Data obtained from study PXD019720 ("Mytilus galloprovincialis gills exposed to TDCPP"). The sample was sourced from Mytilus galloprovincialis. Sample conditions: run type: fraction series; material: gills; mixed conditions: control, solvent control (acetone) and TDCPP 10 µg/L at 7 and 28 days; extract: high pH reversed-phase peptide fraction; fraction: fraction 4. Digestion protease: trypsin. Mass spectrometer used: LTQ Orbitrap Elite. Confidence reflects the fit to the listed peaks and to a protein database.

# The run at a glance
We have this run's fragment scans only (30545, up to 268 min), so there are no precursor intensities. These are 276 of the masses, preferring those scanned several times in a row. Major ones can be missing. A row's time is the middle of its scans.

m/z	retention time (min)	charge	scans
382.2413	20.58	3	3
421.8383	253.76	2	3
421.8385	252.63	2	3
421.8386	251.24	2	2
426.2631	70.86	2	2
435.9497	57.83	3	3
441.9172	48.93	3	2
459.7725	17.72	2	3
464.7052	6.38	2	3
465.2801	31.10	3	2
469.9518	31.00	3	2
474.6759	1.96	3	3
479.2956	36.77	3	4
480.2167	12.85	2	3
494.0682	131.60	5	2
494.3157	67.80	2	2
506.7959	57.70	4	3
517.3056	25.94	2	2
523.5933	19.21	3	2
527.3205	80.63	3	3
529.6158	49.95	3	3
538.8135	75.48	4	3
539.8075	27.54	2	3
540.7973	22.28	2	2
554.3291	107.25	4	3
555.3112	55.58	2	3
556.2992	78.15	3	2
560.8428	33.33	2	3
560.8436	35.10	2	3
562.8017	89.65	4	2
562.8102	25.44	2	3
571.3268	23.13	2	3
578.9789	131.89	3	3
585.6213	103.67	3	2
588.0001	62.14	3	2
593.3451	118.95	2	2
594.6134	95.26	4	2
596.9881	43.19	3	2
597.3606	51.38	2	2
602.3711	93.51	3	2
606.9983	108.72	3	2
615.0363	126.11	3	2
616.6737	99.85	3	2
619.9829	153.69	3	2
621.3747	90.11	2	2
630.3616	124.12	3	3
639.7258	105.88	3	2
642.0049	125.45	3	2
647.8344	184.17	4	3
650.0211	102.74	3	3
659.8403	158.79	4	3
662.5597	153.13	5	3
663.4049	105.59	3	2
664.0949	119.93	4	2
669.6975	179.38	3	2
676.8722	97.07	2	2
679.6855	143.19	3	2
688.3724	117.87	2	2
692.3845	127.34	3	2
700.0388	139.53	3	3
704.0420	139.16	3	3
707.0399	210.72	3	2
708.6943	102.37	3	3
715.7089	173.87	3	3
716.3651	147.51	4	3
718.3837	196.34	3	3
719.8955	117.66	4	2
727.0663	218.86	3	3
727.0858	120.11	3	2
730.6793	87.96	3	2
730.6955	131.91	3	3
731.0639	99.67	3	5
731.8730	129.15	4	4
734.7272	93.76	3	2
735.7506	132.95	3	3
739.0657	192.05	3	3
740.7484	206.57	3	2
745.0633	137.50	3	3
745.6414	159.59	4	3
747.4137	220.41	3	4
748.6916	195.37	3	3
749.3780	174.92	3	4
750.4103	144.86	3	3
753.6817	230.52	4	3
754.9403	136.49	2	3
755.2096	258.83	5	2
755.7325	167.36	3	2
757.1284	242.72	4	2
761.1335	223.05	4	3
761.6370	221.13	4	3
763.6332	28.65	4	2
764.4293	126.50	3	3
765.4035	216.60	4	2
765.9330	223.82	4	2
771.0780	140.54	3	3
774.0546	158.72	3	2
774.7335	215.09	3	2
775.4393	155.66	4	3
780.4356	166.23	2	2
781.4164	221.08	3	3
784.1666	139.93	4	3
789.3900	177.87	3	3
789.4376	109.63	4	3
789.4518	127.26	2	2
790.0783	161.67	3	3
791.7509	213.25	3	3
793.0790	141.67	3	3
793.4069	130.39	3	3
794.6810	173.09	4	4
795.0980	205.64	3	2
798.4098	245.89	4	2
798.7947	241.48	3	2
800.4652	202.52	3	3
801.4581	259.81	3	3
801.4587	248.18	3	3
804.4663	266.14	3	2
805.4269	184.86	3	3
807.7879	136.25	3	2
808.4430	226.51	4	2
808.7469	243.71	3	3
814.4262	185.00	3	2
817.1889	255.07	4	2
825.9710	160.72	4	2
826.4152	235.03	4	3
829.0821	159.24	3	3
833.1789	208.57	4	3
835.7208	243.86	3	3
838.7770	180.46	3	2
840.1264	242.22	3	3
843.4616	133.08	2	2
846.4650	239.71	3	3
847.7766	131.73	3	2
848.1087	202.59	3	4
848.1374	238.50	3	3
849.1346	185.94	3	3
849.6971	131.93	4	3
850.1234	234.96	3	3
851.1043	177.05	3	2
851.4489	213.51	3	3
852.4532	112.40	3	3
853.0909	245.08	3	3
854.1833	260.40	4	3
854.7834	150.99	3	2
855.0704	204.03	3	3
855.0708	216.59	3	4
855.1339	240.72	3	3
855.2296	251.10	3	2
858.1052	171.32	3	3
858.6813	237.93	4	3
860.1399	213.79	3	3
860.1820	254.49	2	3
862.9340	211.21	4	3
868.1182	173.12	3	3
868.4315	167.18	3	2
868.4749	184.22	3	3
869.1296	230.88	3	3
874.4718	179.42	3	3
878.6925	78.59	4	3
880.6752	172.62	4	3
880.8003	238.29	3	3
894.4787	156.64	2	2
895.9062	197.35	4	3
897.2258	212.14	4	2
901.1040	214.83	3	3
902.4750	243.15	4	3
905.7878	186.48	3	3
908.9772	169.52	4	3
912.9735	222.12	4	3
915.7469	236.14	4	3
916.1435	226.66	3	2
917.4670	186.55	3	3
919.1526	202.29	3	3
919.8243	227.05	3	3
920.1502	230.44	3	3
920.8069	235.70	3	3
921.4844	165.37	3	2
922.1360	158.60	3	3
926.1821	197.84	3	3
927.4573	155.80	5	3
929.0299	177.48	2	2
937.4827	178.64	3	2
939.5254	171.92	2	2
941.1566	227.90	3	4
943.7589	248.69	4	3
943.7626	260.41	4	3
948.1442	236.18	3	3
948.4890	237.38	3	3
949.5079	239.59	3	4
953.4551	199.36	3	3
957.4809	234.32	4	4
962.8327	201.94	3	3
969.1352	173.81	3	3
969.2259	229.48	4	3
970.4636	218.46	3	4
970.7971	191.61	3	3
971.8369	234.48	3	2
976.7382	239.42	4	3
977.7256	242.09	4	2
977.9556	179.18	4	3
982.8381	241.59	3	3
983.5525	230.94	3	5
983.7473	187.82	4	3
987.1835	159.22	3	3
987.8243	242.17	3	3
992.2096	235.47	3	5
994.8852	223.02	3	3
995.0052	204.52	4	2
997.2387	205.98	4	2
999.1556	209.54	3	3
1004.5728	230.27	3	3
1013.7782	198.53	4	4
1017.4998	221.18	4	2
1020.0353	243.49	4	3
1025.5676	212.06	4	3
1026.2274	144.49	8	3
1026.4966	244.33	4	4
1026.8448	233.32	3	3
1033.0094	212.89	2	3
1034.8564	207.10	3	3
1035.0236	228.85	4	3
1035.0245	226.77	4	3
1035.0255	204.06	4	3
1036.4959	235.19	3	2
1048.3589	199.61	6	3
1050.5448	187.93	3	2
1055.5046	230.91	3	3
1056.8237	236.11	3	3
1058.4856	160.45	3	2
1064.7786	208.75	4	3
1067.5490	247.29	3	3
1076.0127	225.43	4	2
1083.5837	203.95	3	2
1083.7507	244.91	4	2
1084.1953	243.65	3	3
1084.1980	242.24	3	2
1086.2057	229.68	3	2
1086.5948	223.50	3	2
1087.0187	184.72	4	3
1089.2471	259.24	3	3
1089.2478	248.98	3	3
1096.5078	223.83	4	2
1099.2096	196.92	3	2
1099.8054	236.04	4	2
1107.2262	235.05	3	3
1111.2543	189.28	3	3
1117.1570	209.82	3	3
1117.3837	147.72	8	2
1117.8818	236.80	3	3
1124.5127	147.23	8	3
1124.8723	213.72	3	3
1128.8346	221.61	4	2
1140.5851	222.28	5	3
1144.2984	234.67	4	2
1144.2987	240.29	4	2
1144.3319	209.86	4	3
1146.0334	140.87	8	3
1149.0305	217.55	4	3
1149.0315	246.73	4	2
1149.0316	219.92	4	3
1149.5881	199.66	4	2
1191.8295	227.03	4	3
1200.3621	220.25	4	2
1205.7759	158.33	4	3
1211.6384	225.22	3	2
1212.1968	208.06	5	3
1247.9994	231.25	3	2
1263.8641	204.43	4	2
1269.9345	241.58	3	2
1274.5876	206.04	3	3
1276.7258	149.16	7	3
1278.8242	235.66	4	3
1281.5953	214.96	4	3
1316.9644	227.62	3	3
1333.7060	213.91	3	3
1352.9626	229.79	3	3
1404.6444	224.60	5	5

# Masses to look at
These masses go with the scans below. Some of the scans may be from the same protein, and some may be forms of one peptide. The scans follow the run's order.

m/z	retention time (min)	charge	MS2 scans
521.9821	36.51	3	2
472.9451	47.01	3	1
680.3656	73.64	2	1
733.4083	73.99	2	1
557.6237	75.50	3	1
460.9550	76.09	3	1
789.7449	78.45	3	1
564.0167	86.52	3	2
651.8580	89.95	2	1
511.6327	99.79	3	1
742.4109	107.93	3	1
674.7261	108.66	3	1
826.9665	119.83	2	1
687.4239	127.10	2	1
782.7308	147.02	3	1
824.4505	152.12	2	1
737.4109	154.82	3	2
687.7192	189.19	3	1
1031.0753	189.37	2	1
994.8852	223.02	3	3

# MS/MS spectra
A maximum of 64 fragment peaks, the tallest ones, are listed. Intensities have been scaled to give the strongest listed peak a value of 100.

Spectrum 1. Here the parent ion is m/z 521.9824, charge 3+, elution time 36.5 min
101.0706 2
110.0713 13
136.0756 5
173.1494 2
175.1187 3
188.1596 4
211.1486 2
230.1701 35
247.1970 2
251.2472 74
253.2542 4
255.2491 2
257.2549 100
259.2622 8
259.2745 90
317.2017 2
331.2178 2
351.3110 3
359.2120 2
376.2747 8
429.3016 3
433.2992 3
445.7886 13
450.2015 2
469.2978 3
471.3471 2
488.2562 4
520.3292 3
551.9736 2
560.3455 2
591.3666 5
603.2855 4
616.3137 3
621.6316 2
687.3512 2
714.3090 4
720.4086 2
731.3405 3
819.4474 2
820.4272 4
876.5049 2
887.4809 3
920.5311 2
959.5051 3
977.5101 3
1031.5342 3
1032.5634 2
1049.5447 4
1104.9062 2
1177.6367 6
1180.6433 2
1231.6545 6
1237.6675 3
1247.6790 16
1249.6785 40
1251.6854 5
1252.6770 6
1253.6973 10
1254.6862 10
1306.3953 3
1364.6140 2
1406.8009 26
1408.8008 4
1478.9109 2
Identified fragments:
ion	m/z
y1 +K[+229.1629]	376.27
y2 +G	433.30
y3 +S	520.33
y4 +A	591.37
y5 +E	720.41
y7 +EQ	977.51
y7-H2O	959.51
imm Q	101.07
cleaved tag	230.17
Best candidate: [+229.1629]-K[+229.1629]EQEASGK[+229.1629] (fairly confident)

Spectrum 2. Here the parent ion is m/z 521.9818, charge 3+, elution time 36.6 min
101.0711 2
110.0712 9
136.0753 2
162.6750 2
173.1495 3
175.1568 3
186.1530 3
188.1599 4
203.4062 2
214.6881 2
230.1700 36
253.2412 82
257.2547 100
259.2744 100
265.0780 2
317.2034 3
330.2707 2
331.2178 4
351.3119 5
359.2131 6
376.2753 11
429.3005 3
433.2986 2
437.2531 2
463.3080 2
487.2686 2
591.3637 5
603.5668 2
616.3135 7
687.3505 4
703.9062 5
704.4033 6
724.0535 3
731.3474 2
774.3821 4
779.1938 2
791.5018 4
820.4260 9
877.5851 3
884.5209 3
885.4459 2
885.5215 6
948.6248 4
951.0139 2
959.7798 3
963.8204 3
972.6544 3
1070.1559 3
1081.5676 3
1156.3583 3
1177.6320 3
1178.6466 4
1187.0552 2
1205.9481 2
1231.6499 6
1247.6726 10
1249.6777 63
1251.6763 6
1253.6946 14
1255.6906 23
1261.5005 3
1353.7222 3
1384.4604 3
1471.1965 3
Identified fragments:
ion	m/z
y1 +K[+229.1629]	376.28
y4 +SGK[+229.1629]	877.59
y5 +A	948.62
b1 +[+229.1629]-E	359.21
b2 +Q	487.27
b3 +E	616.31
b4 +A	687.35
b5 +S	774.38
a1	331.22
imm Q	101.07
cleaved tag	230.17
Best candidate: [+229.1629]-EQEASGK[+229.1629]K[+229.1629] (fairly confident)

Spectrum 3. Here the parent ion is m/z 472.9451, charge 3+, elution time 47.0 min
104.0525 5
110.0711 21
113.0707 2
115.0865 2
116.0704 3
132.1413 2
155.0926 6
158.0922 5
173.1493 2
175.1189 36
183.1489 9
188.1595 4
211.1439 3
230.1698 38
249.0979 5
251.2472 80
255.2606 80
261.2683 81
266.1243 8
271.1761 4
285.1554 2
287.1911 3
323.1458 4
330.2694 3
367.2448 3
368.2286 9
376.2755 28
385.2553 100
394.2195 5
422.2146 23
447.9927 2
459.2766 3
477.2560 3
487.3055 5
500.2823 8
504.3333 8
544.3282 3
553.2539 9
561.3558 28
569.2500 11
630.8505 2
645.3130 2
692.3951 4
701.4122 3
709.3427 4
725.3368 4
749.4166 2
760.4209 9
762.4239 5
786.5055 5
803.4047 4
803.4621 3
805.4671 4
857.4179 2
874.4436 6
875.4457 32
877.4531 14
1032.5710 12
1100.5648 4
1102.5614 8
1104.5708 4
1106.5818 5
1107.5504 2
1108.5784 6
Identified fragments:
ion	m/z
y1 +R	175.12
y3 +PI	385.26
y4 +D	500.28
b1 +[+229.1629]-G	287.19
b5 2+	459.28
b6 +D	1032.57
y1-NH3	158.09
y2-NH3	271.18
y3-H2O	367.24
y3-NH3	368.23
cleaved tag	230.17
Best candidate: [+229.1629]-GK[+229.1629]GTDDPIR (confident)

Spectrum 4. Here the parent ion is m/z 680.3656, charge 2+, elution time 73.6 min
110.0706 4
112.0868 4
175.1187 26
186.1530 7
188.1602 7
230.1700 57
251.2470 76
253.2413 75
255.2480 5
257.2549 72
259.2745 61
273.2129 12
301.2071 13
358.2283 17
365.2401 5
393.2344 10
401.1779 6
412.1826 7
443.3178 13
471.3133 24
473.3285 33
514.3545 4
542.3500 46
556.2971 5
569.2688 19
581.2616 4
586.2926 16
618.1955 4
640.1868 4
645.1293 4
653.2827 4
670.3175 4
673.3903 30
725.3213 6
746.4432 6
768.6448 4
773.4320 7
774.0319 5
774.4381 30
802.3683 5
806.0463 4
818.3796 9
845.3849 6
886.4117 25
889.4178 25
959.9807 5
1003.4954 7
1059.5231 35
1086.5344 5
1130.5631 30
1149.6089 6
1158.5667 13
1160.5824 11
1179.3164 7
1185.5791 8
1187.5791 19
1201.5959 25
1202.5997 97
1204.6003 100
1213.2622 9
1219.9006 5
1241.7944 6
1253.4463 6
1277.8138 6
Identified fragments:
ion	m/z
y1 +R	175.12
y5	586.29
y7 +MT	818.38
y8 +A	889.42
y10 +GI	1059.52
b1 +[+229.1629]-A	301.21
b2 +G	358.23
b3 +I	471.31
b4 +A	542.35
b5 +M	673.39
b6 +T	774.44
y3-NH3	401.18
y5-NH3	569.27
y6-NH3	670.32
a1	273.21
a3	443.32
a4	514.35
a6	746.44
int(PANE)	412.18
imm R-NH3	112.09
cleaved tag	230.17
Best candidate: [+229.1629]-AGIAMTPANER (confident)

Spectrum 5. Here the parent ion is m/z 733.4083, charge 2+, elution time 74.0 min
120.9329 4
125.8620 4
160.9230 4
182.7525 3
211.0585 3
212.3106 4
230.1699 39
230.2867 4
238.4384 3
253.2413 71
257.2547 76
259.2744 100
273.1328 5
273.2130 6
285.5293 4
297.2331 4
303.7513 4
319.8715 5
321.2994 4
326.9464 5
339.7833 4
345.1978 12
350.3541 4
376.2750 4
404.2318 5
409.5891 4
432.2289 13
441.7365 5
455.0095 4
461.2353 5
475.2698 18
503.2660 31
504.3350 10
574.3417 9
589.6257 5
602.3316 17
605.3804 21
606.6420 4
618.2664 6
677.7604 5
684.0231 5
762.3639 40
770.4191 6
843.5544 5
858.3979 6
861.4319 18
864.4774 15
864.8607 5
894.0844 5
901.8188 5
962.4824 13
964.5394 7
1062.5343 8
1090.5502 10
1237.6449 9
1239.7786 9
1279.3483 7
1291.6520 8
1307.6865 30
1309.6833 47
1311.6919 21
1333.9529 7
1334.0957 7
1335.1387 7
Identified fragments:
ion	m/z
y1 +K[+229.1629]	376.28
y2 +Q	504.34
y3 +T	605.38
y5 +C[+57.0215]V	864.48
b1 +[+229.1629]-D	345.20
b2 +S	432.23
b3 +A	503.27
b4 +V	602.33
b5 +C[+57.0215]	762.36
b6 +V	861.43
b7 +T	962.48
b8 +Q	1090.55
a2	404.23
a3	475.27
a4	574.34
cleaved tag	230.17
Best candidate: [+229.1629]-DSAVC[+57.0215]VTQK[+229.1629] (confident)

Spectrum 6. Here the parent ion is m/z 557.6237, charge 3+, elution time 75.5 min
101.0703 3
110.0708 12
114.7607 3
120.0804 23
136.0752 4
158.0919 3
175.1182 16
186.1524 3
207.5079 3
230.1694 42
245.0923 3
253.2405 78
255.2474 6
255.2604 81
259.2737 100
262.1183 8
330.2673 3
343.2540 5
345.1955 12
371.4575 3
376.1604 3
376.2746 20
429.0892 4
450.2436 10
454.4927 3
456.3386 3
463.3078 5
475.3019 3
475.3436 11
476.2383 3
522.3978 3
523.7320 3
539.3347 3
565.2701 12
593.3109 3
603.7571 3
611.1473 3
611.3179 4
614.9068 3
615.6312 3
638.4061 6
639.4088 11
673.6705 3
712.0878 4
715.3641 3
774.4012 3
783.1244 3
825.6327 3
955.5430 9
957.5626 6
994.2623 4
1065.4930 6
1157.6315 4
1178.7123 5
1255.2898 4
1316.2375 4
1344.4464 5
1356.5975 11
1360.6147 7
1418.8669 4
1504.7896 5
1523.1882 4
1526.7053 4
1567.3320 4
Identified fragments:
ion	m/z
y1 +R	175.12
y3 +QF	450.24
y4 +D	565.27
b1 +[+229.1629]-D	345.20
b2 +M	476.24
y1-NH3	158.09
imm Q	101.07
imm F	120.08
cleaved tag	230.17
Best candidate: [+229.1629]-DMTGK[+229.1629]DDQFR (fairly confident)

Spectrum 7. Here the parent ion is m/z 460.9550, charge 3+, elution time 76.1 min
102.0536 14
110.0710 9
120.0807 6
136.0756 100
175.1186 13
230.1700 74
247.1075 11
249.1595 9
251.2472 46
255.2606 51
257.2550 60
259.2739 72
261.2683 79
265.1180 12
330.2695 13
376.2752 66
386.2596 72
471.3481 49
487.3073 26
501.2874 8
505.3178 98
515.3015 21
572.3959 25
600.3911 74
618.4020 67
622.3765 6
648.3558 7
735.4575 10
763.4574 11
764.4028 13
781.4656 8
Identified fragments:
ion	m/z
y1 +K[+229.1629]	376.28
y2 +E	505.32
y3 +I	618.40
y4 +Y	781.47
b2 +LK[+229.1629]	471.35
b3 +E	600.39
b4 +Y	763.46
y2-H2O	487.31
a3	572.40
a4	735.46
imm E	102.05
imm Y	136.08
cleaved tag	230.17
Best candidate: LK[+229.1629]EYIEK[+229.1629] (fairly confident)

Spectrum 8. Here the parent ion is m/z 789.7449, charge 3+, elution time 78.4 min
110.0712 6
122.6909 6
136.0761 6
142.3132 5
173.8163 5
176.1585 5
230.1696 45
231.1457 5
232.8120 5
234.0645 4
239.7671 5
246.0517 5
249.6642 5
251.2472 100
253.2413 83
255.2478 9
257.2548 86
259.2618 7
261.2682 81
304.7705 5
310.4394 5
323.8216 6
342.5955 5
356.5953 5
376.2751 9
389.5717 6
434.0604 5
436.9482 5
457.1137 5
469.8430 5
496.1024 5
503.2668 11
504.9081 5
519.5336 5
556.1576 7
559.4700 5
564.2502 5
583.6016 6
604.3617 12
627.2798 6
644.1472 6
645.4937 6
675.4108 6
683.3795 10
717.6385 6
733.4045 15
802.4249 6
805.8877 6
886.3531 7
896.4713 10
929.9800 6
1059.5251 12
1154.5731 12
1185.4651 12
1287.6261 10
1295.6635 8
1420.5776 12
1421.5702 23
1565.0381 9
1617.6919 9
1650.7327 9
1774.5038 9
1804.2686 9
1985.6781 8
Identified fragments:
ion	m/z
y1 +K[+229.1629]	376.28
y3 +NN	604.36
y4 +E	733.40
y5 +Y	896.47
y6 +Y	1059.53
y8 +NN	1287.63
b3 +[+229.1629]-GTD	503.27
imm Y	136.08
cleaved tag	230.17
Best candidate: [+229.1629]-GTDK[+229.1629]YGNNYYENNK[+229.1629] (fairly confident)

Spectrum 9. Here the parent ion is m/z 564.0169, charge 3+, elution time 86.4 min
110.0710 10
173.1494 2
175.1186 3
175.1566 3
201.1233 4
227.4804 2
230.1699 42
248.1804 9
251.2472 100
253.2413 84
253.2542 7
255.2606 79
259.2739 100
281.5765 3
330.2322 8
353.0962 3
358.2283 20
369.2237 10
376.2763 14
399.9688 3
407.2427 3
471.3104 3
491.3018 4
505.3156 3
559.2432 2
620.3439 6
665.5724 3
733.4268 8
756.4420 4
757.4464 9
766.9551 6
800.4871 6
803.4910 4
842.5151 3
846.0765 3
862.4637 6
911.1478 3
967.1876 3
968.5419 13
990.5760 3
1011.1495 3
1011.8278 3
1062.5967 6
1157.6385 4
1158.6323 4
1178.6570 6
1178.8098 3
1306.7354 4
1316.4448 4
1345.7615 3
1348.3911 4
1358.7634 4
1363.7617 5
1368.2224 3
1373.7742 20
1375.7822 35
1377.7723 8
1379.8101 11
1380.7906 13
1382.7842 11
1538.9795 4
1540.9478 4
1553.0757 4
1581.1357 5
Identified fragments:
ion	m/z
y1 +K[+229.1629]	376.28
y2 +D	491.30
y3 +E	620.34
y4 +I	733.43
y5 +E	862.46
b1 +[+229.1629]-Q	358.23
b2 +L	471.31
a1	330.23
cleaved tag	230.17
Best candidate: [+229.1629]-QLK[+229.1629]EIEDK[+229.1629] (fairly confident)

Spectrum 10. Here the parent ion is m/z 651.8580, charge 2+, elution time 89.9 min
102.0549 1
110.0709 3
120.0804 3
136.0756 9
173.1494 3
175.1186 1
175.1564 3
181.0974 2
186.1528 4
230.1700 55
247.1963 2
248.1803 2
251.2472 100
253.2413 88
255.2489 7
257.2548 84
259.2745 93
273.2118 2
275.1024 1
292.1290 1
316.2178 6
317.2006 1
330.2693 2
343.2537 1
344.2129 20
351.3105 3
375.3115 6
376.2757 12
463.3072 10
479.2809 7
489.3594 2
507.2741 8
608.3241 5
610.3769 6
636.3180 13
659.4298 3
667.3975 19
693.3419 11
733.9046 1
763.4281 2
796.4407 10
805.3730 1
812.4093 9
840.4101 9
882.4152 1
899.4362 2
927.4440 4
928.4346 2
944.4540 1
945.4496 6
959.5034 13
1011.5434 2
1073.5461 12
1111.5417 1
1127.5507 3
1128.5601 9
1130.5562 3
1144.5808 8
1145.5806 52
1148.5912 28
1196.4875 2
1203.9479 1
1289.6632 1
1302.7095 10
Identified fragments:
ion	m/z
y1 +K[+229.1629]	376.28
y2 +S	463.31
y3 +F	610.38
y4 +G	667.40
y5 +E	796.44
y6 +Y	959.50
b1 +[+229.1629]-N	344.21
b2 +Y	507.27
b3 +E	636.32
b4 +G	693.34
b5 +F	840.41
b6 +S	927.44
a1	316.22
a2	479.28
a3	608.32
a5	812.41
p	1302.71
int(GFS)	292.13
imm E	102.05
imm F	120.08
imm Y	136.08
cleaved tag	230.17
Best candidate: [+229.1629]-NYEGFSK[+229.1629] (confident)

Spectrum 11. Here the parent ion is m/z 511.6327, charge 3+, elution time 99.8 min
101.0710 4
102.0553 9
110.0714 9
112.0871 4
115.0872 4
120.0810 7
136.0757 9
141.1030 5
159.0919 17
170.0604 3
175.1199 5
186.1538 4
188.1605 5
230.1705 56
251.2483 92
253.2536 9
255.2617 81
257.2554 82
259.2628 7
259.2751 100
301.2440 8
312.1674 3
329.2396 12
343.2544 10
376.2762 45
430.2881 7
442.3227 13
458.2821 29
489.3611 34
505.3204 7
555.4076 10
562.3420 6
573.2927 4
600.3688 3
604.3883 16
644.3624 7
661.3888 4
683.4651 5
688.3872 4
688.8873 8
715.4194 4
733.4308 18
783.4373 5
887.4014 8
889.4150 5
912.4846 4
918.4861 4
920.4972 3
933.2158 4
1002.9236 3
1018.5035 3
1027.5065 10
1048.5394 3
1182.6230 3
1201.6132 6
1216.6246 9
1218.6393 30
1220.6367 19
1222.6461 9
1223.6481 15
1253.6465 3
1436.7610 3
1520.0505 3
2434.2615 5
Identified fragments:
ion	m/z
y1 +K[+229.1629]	376.28
y2 +I	489.36
y3 +D	604.39
y4 +E	733.43
b1 +[+229.1629]-V	329.24
b2 +E	458.28
b3 +W	644.36
y4-H2O	715.42
b4-NH3	783.44
b5-NH3	912.48
b6-NH3	1027.51
a1	301.24
a2	430.29
imm E	102.06
imm R-NH3	112.09
imm W	159.09
cleaved tag	230.17
Best candidate: [+229.1629]-VEWREDIK[+229.1629] (confident)

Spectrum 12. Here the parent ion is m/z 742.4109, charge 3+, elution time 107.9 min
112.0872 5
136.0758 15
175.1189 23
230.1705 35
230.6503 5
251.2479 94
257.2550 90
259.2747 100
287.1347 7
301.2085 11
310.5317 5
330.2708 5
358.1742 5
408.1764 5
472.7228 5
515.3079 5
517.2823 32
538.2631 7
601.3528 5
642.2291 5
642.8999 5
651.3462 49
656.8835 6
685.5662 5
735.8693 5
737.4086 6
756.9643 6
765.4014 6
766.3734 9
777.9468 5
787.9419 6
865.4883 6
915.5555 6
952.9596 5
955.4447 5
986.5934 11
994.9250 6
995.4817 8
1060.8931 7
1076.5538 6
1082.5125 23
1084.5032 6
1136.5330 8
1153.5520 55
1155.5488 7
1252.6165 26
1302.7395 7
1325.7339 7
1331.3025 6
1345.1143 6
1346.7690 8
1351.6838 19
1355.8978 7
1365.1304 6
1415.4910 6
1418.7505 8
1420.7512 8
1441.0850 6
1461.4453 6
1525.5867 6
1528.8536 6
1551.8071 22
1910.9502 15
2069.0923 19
Identified fragments:
ion	m/z
y1 +R	175.12
y4 +YAE	538.26
y5 +I	651.35
y6 +D	766.37
y8 +TQ	995.48
y9 +S	1082.51
y10 +A	1153.55
y11 +V	1252.62
y12 +V	1351.68
b1 +[+229.1629]-A	301.21
b3 +TD	517.28
b11 2+	787.94
y2-NH3	287.13
y3-NH3	358.17
y10-NH3	1136.53
imm R-NH3	112.09
imm Y	136.08
cleaved tag	230.17
Best candidate: [+229.1629]-ATDK[+229.1629]VVASTQDIYAER (confident)

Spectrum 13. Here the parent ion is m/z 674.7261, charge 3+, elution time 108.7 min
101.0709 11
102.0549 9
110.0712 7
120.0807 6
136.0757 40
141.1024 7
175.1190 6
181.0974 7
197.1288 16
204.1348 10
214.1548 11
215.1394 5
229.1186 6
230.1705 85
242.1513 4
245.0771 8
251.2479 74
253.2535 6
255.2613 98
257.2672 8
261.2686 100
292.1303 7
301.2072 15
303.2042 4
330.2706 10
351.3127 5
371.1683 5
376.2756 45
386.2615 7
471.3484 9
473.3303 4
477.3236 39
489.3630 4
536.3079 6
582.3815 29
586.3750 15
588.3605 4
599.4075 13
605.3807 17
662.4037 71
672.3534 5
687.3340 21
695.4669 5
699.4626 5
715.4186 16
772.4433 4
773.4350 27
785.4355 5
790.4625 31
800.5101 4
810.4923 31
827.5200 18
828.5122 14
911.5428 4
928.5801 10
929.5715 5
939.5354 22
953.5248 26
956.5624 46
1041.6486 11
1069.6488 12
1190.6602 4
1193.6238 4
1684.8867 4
Identified fragments:
ion	m/z
y1 +K[+229.1629]	376.28
y2 +T	477.32
y3 +Q	605.38
y4 +G	662.40
y5 +Q	790.46
y6 +Y	953.52
b2 +QL	242.15
b3 +K[+229.1629]	599.41
b5 +LD	827.52
b6 +E	956.56
b7 +I	1069.65
b11 2+	773.44
y3-NH3	588.36
b3-NH3	582.38
b4-NH3	695.47
b5-NH3	810.49
b6-NH3	939.54
a1	101.07
a2	214.15
a7	1041.65
int(LD)	229.12
int(DE)	245.08
int(YQ)	292.13
int(LK[+229.1629])	471.35
int(K[+229.1629]LD)	586.38
int(LK[+229.1629]LD)	699.46
int(K[+229.1629]LDE)	715.42
imm E	102.05
imm Y	136.08
cleaved tag	230.17
Best candidate: QLK[+229.1629]LDEIYQGQTK[+229.1629] (confident)

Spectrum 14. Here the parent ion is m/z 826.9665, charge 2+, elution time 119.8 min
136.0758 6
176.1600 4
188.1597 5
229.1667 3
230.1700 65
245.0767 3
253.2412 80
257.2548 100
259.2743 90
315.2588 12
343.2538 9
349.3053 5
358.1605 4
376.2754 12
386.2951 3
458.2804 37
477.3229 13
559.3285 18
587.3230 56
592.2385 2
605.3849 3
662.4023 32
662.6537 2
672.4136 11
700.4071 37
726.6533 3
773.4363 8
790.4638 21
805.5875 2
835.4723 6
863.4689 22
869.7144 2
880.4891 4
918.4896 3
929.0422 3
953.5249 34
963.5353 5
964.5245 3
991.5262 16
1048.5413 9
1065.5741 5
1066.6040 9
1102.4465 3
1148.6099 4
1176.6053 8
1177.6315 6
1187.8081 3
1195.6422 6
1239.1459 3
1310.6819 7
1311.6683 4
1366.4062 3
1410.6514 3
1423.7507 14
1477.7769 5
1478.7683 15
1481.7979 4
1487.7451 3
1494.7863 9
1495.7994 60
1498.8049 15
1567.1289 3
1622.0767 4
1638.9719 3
Relative to scan 13, this peptide measures about 369.24 Da lighter. The peaks in common include that scan's y1, y2, y3, y4, y5 and y6. Shifted by that mass: scan 13's b5 to 458.28 (b2 here), b6 to 587.32 (b3 here), b7 to 700.41 (b4 here).
Identified fragments:
ion	m/z
y1 +K[+229.1629]	376.28
y2 +T	477.32
y3 +Q	605.38
y4 +G	662.40
y5 +Q	790.46
y6 +Y	953.52
y7 +I	1066.60
y8 +E	1195.64
y9 +D	1310.68
b1 +[+229.1629]-L	343.25
b2 +D	458.28
b3 +E	587.32
b4 +I	700.41
b5 +Y	863.47
b6 +Q	991.53
b7 +G	1048.54
b8 +Q	1176.61
y5-NH3	773.44
y8-H2O	1177.63
a1	315.26
a3	559.33
a4	672.41
a5	835.47
a6	963.54
a8	1148.61
int(DEI)	358.16
imm Y	136.08
cleaved tag	230.17
Best candidate: [+229.1629]-LDEIYQGQTK[+229.1629] (confident)

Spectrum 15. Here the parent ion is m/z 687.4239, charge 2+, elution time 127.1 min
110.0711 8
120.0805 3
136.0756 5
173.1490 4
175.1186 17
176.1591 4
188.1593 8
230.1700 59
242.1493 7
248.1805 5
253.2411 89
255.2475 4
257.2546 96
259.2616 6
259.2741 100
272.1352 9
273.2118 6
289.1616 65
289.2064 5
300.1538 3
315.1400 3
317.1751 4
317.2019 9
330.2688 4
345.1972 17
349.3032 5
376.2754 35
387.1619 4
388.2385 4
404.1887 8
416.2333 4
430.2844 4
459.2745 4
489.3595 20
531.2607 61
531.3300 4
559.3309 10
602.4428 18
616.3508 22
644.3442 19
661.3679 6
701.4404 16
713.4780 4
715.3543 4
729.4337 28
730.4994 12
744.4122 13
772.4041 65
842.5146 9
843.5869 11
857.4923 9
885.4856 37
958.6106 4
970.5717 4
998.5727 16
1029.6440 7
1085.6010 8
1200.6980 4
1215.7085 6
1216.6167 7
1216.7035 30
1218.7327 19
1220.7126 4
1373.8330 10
Identified fragments:
ion	m/z
y1 +K[+229.1629]	376.28
y2 +I	489.36
y3 +L	602.44
y4 +Q	730.50
y5 +L	843.59
y6 +D	958.61
y7 +A	1029.64
b1 +[+229.1629]-D	345.20
b2 +A	416.23
b3 +D	531.26
b4 +L	644.34
b5 +Q	772.40
b6 +L	885.49
b7 +I	998.57
y4-NH3	713.48
a1	317.20
a2	388.24
a4	616.35
a5	744.41
a6	857.49
a7	970.57
p	1373.83
int(ADL)	300.15
cleaved tag	230.17
Best candidate: [+229.1629]-DADLQLIK[+229.1629] (confident)

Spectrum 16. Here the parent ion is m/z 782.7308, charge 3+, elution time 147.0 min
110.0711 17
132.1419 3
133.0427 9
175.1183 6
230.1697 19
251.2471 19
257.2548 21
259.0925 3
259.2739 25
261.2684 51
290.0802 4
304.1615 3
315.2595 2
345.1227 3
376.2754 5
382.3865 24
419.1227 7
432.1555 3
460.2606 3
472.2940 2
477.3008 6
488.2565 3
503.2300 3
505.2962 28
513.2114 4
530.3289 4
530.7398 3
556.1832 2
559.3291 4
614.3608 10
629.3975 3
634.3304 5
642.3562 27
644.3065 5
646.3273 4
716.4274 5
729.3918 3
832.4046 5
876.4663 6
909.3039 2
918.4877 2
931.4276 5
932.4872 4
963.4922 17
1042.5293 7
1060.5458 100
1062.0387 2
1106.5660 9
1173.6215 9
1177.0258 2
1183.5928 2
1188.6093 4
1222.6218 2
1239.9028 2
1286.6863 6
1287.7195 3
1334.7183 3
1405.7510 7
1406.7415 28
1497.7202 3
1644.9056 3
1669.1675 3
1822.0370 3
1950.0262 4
Identified fragments:
ion	m/z
y1 +R	175.12
y2 +E	304.16
y4 +LL	530.33
y5 +V	629.40
y6 +S	716.43
y7 +C[+57.0215]	876.47
y8 +S	963.49
y9 +P	1060.55
y10 +L	1173.62
b3 +[+229.1629]-FGA	505.30
b4 +H	642.36
b6 +C[+57.0215]E	931.43
b7 2+ +E	530.74
y9-H2O	1042.53
a3	477.30
a4	614.36
int(EE)	259.09
int(C[+57.0215]E)	290.08
int(PSC[+57.0215])	345.12
int(C[+57.0215]EE)	419.12
int(PSC[+57.0215]S)	432.16
int(HC[+57.0215]EE)	556.18
int(PSC[+57.0215]SVL)	644.31
imm H	110.07
imm C(cam)	133.04
cleaved tag	230.17
Best candidate: [+229.1629]-FGAHC[+57.0215]EELLPSC[+57.0215]SVLLER (confident)

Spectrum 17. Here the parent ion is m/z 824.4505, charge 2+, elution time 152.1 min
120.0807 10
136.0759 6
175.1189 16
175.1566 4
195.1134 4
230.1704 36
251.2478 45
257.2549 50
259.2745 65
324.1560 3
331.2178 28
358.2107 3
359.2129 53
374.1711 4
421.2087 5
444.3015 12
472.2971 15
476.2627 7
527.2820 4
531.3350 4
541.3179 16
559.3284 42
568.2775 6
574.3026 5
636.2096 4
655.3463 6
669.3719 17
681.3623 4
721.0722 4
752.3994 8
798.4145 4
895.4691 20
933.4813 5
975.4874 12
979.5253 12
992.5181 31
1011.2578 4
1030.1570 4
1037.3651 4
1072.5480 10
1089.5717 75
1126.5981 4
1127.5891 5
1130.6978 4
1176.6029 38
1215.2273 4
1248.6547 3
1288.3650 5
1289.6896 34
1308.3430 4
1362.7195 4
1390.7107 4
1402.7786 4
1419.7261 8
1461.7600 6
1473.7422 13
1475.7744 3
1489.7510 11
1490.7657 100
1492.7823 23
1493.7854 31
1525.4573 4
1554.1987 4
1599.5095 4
Identified fragments:
ion	m/z
y1 +R	175.12
y5	669.37
y6 +E	798.41
y7 +P	895.47
y8 +P	992.52
y9 +P	1089.57
y10 +S	1176.60
y11 +I	1289.69
b1 +[+229.1629]-E	359.21
b2 +I	472.30
b3 +S	559.33
b7	979.53
b8 +F	1126.60
y8-NH3	975.49
y9-NH3	1072.55
b3-H2O	541.32
a1	331.22
a2	444.30
a3	531.34
int(PP)	195.11
int(PPE)	324.16
int(PEF)	374.17
int(PPPE)	421.21
int(PPPEF)	568.28
int(PPEFLA)	655.35
int(PPPEFL)	681.36
imm F	120.08
imm Y	136.08
cleaved tag	230.17
Best candidate: [+229.1629]-EISPPPEFLAYR (confident)

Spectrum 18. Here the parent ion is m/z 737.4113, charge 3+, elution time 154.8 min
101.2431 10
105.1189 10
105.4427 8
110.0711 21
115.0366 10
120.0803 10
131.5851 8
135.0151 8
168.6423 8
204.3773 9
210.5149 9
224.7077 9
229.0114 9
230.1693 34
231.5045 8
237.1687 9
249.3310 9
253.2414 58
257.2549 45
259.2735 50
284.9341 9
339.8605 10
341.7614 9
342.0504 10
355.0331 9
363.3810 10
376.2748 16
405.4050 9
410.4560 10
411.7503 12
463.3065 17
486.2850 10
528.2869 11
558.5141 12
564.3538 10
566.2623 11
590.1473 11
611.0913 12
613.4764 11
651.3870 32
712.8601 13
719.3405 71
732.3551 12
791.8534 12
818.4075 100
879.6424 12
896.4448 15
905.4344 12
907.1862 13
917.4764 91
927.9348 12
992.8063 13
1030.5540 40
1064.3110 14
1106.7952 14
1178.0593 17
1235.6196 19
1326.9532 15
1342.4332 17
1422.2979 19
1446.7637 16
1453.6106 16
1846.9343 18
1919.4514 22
Identified fragments:
ion	m/z
y1 +K[+229.1629]	376.27
y2 +S	463.31
y3 +T	564.35
y4 +S	651.39
b5	719.34
b6 +V	818.41
b7 +V	917.48
b8 +L	1030.55
cleaved tag	230.17
Best candidate: [+229.1629]-SSEGEVVLLSDTISTSK[+229.1629] (confident)

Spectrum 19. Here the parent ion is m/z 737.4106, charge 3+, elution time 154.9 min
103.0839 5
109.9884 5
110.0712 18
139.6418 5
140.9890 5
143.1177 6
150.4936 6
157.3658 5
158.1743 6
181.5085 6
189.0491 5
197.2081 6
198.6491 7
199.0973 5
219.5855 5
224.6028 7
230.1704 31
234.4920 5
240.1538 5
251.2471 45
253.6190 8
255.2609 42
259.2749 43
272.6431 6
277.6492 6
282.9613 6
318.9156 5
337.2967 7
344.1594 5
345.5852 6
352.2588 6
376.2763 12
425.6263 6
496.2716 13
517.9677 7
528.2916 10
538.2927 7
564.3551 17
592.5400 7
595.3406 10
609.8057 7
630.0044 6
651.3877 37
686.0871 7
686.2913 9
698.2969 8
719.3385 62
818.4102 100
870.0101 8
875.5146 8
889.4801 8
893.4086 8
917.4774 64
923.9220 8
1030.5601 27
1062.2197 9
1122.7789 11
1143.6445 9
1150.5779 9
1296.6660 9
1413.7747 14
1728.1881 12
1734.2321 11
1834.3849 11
Same precursor as scan 18 and at about the same time. Recurring here: scan 18's b5, b6, b7, b8, y1, y3 and y4.
Identified fragments:
ion	m/z
y1 +K[+229.1629]	376.28
y3 +TS	564.36
y4 +S	651.39
b5	719.34
b6 +V	818.41
b7 +V	917.48
b8 +L	1030.56
b9 +L	1143.64
a7	889.48
cleaved tag	230.17
Best candidate: [+229.1629]-SSEGEVVLLSDTISTSK[+229.1629] (confident)

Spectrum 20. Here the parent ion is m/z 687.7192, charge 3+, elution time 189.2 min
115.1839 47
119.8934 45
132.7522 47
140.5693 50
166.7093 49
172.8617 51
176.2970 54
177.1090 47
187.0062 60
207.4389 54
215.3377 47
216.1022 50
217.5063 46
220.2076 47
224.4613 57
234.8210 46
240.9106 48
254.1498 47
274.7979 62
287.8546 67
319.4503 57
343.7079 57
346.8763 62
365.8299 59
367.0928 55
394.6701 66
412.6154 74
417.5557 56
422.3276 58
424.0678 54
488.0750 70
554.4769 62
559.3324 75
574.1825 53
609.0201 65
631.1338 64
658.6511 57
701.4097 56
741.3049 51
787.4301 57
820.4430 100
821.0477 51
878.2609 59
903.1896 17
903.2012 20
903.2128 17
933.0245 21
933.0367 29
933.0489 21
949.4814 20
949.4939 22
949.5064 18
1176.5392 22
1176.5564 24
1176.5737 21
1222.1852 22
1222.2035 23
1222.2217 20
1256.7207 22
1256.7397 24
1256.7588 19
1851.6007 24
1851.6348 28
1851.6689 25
Identified fragments:
ion	m/z
y7	787.43
b3 +[+229.1629]-DIT	559.33
b5 +FN	820.44
b6 +E	949.48
b9-H2O	1256.72
Best candidate: [+229.1629]-DITFNEIIVPTVDTVR (fairly confident)

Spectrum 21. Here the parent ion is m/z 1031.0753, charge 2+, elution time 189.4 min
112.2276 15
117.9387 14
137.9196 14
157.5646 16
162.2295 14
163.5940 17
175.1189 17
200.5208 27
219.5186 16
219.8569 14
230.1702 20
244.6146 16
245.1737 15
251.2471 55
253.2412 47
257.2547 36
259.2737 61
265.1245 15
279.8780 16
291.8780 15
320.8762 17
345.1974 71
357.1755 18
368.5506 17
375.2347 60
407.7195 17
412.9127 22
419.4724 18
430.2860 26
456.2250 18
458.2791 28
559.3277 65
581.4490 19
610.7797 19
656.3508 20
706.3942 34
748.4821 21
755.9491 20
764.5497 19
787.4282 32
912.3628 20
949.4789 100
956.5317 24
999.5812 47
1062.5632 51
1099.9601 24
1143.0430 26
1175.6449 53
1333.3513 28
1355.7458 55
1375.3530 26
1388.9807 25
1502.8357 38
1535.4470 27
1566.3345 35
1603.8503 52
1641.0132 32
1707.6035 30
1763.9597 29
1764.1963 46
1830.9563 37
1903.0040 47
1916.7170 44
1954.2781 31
Same neutral mass as scan 20, in a different charge state and at about the same time. Recurring here: scan 20's b3, b6 and y7.
Identified fragments:
ion	m/z
y1 +R	175.12
y3 +TV	375.23
y7	787.43
y9 +IV	999.58
y12 +NEI	1355.75
y14 +TF	1603.85
b1 +[+229.1629]-D	345.20
b2 +I	458.28
b3 +T	559.33
b4 +F	706.39
b6 +NE	949.48
b7 +I	1062.56
b8 +I	1175.64
a2	430.29
int(NEI)	357.18
cleaved tag	230.17
Best candidate: [+229.1629]-DITFNEIIVPTVDTVR (confident)

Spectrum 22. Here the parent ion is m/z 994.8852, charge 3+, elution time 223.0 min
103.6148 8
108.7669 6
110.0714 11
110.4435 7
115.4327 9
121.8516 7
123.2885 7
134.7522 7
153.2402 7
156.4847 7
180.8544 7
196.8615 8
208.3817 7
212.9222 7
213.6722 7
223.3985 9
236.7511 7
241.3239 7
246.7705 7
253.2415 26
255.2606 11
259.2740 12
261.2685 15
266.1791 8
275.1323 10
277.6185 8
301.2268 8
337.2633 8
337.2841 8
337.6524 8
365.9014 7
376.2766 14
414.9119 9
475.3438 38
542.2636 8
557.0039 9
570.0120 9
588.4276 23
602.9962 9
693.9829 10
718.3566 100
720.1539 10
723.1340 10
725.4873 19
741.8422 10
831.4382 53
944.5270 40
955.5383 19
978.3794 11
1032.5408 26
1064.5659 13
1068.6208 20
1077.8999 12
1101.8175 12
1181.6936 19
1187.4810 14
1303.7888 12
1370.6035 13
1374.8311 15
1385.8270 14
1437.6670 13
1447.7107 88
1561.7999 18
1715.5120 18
Identified fragments:
ion	m/z
y1 +K[+229.1629]	376.28
y2 +V	475.34
y3 +I	588.43
y4 +H	725.49
y6 +DD	955.54
y7 +L	1068.62
y8 +L	1181.69
b5	718.36
b6 +I	831.44
b7 +L	944.53
b12	1447.71
imm H	110.07
Best candidate: [+229.1629]-DTGTNILSSVDDIQLLLDDHIVK[+229.1629] (confident)

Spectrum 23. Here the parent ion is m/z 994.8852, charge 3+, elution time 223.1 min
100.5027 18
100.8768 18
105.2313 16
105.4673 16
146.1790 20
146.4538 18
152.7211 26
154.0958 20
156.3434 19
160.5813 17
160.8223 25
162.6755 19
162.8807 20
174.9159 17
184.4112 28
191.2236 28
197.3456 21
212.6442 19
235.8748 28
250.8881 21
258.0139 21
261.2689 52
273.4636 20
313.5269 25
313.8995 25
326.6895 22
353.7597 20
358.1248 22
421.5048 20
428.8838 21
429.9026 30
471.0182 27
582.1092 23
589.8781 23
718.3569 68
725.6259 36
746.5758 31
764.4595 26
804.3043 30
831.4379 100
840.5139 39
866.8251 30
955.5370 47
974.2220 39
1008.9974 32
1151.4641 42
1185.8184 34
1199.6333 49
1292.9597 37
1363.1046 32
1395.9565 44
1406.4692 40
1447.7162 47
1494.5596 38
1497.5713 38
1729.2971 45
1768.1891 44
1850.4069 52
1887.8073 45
Same precursor as scan 22 and at about the same time. Shared peaks include scan 22's b5, b6, b12 and y6.
Identified fragments:
ion	m/z
y5	840.51
y6 +D	955.54
b5	718.36
b6 +I	831.44
b12	1447.72
b10-H2O	1199.63
Best candidate: [+229.1629]-DTGTNILSSVDDIQLLLDDHIVK[+229.1629] (tentative)

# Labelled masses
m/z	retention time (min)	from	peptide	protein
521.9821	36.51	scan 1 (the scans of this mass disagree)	[+229.1629]-K[+229.1629]EQEASGK[+229.1629]	B3/B4 tRNA-binding domain-containing protein (A0A8B6ELQ2)
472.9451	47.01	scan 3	[+229.1629]-GK[+229.1629]GTDDPIR	Dynein heavy chain, axonemal (A0A8B6BVQ6)
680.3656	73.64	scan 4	[+229.1629]-AGIAMTPANER	EF-hand domain-containing family member C2 (A0A8B6FB46)
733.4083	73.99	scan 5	[+229.1629]-DSAVC[+57.0215]VTQK[+229.1629]	20S proteasome subunit alpha 1 (A0A8B6F3A2)
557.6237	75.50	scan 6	[+229.1629]-DMTGK[+229.1629]DDQFR	Coatomer subunit gamma (A0A8B6BSR2)
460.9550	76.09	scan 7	LK[+229.1629]EYIEK[+229.1629]	Dynein heavy chain, axonemal (A0A8B6BVQ6)
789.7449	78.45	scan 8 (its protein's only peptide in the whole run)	[+229.1629]-GTDK[+229.1629]YGNNYYENNK[+229.1629]	NADH dehydrogenase [ubiquinone] 1 alpha subcomplex subunit 12 (A0A8B6F1J8) (rests on one peptide)
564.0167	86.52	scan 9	[+229.1629]-QLK[+229.1629]EIEDK[+229.1629]	Dynein heavy chain, axonemal (A0A8B6BVQ6)
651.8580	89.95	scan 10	[+229.1629]-NYEGFSK[+229.1629]	EF-hand domain-containing family member C2 (A0A8B6FB46)
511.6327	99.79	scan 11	[+229.1629]-VEWREDIK[+229.1629]	Dynein heavy chain, axonemal (A0A8B6BVQ6)
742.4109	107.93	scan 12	[+229.1629]-ATDK[+229.1629]VVASTQDIYAER	Coatomer subunit gamma (A0A8B6BSR2)
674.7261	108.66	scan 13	QLK[+229.1629]LDEIYQGQTK[+229.1629]	Large ribosomal subunit protein uL18 (A0A8B6GGN9)
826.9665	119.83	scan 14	[+229.1629]-LDEIYQGQTK[+229.1629]	Large ribosomal subunit protein uL18 (A0A8B6GGN9)
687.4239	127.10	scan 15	[+229.1629]-DADLQLIK[+229.1629]	threonine--tRNA ligase (A0A8B6C556)
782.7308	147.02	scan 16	[+229.1629]-FGAHC[+57.0215]EELLPSC[+57.0215]SVLLER	Coatomer subunit gamma (A0A8B6BSR2)
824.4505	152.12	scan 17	[+229.1629]-EISPPPEFLAYR	threonine--tRNA ligase (A0A8B6C556)
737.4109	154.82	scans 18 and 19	[+229.1629]-SSEGEVVLLSDTISTSK[+229.1629]	Dynein heavy chain, axonemal (A0A8B6BVQ6)
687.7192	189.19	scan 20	[+229.1629]-DITFNEIIVPTVDTVR	Dynein heavy chain, axonemal (A0A8B6BVQ6)
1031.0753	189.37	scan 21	[+229.1629]-DITFNEIIVPTVDTVR	Dynein heavy chain, axonemal (A0A8B6BVQ6)
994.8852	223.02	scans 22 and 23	[+229.1629]-DTGTNILSSVDDIQLLLDDHIVK[+229.1629]	Dynein heavy chain, axonemal (A0A8B6BVQ6)

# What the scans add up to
- Scans 1 and 2: 2 peptides of B3/B4 tRNA-binding domain-containing protein (MGAL_10B056785, A0A8B6ELQ2). These scans cover residues 244-252 of its 544 residues.
- Scans 3, 7, 9, 11, 18, 19, 20, 21 and 22: 7 peptides of Dynein heavy chain, axonemal (MGAL_10B002920, A0A8B6BVQ6). These scans cover residues 18-26, 599-605, 915-937, 1110-1126, 1933-1948, 2364-2371 and 3103-3110 of its 3340 residues. Scan 23 may belong here too.
- Scans 4 and 10: 2 peptides of EF-hand domain-containing family member C2 (MGAL_10B086786, A0A8B6FB46). These scans cover residues 641-647 and 686-696 of its 757 residues.
- Scans 6, 12 and 16: 3 peptides of Coatomer subunit gamma (MGAL_10B001934, A0A8B6BSR2). These scans cover residues 112-121, 498-515 and 601-616 of its 874 residues.
- Scans 13 and 14: 2 peptides of Large ribosomal subunit protein uL18 (MGAL_10B016514, A0A8B6GGN9). These scans cover residues 112-124 of its 293 residues.
- Scans 15 and 17: 2 peptides of threonine--tRNA ligase (MGAL_10B042601, A0A8B6C556). These scans cover residues 55-66 and 142-149 of its 728 residues.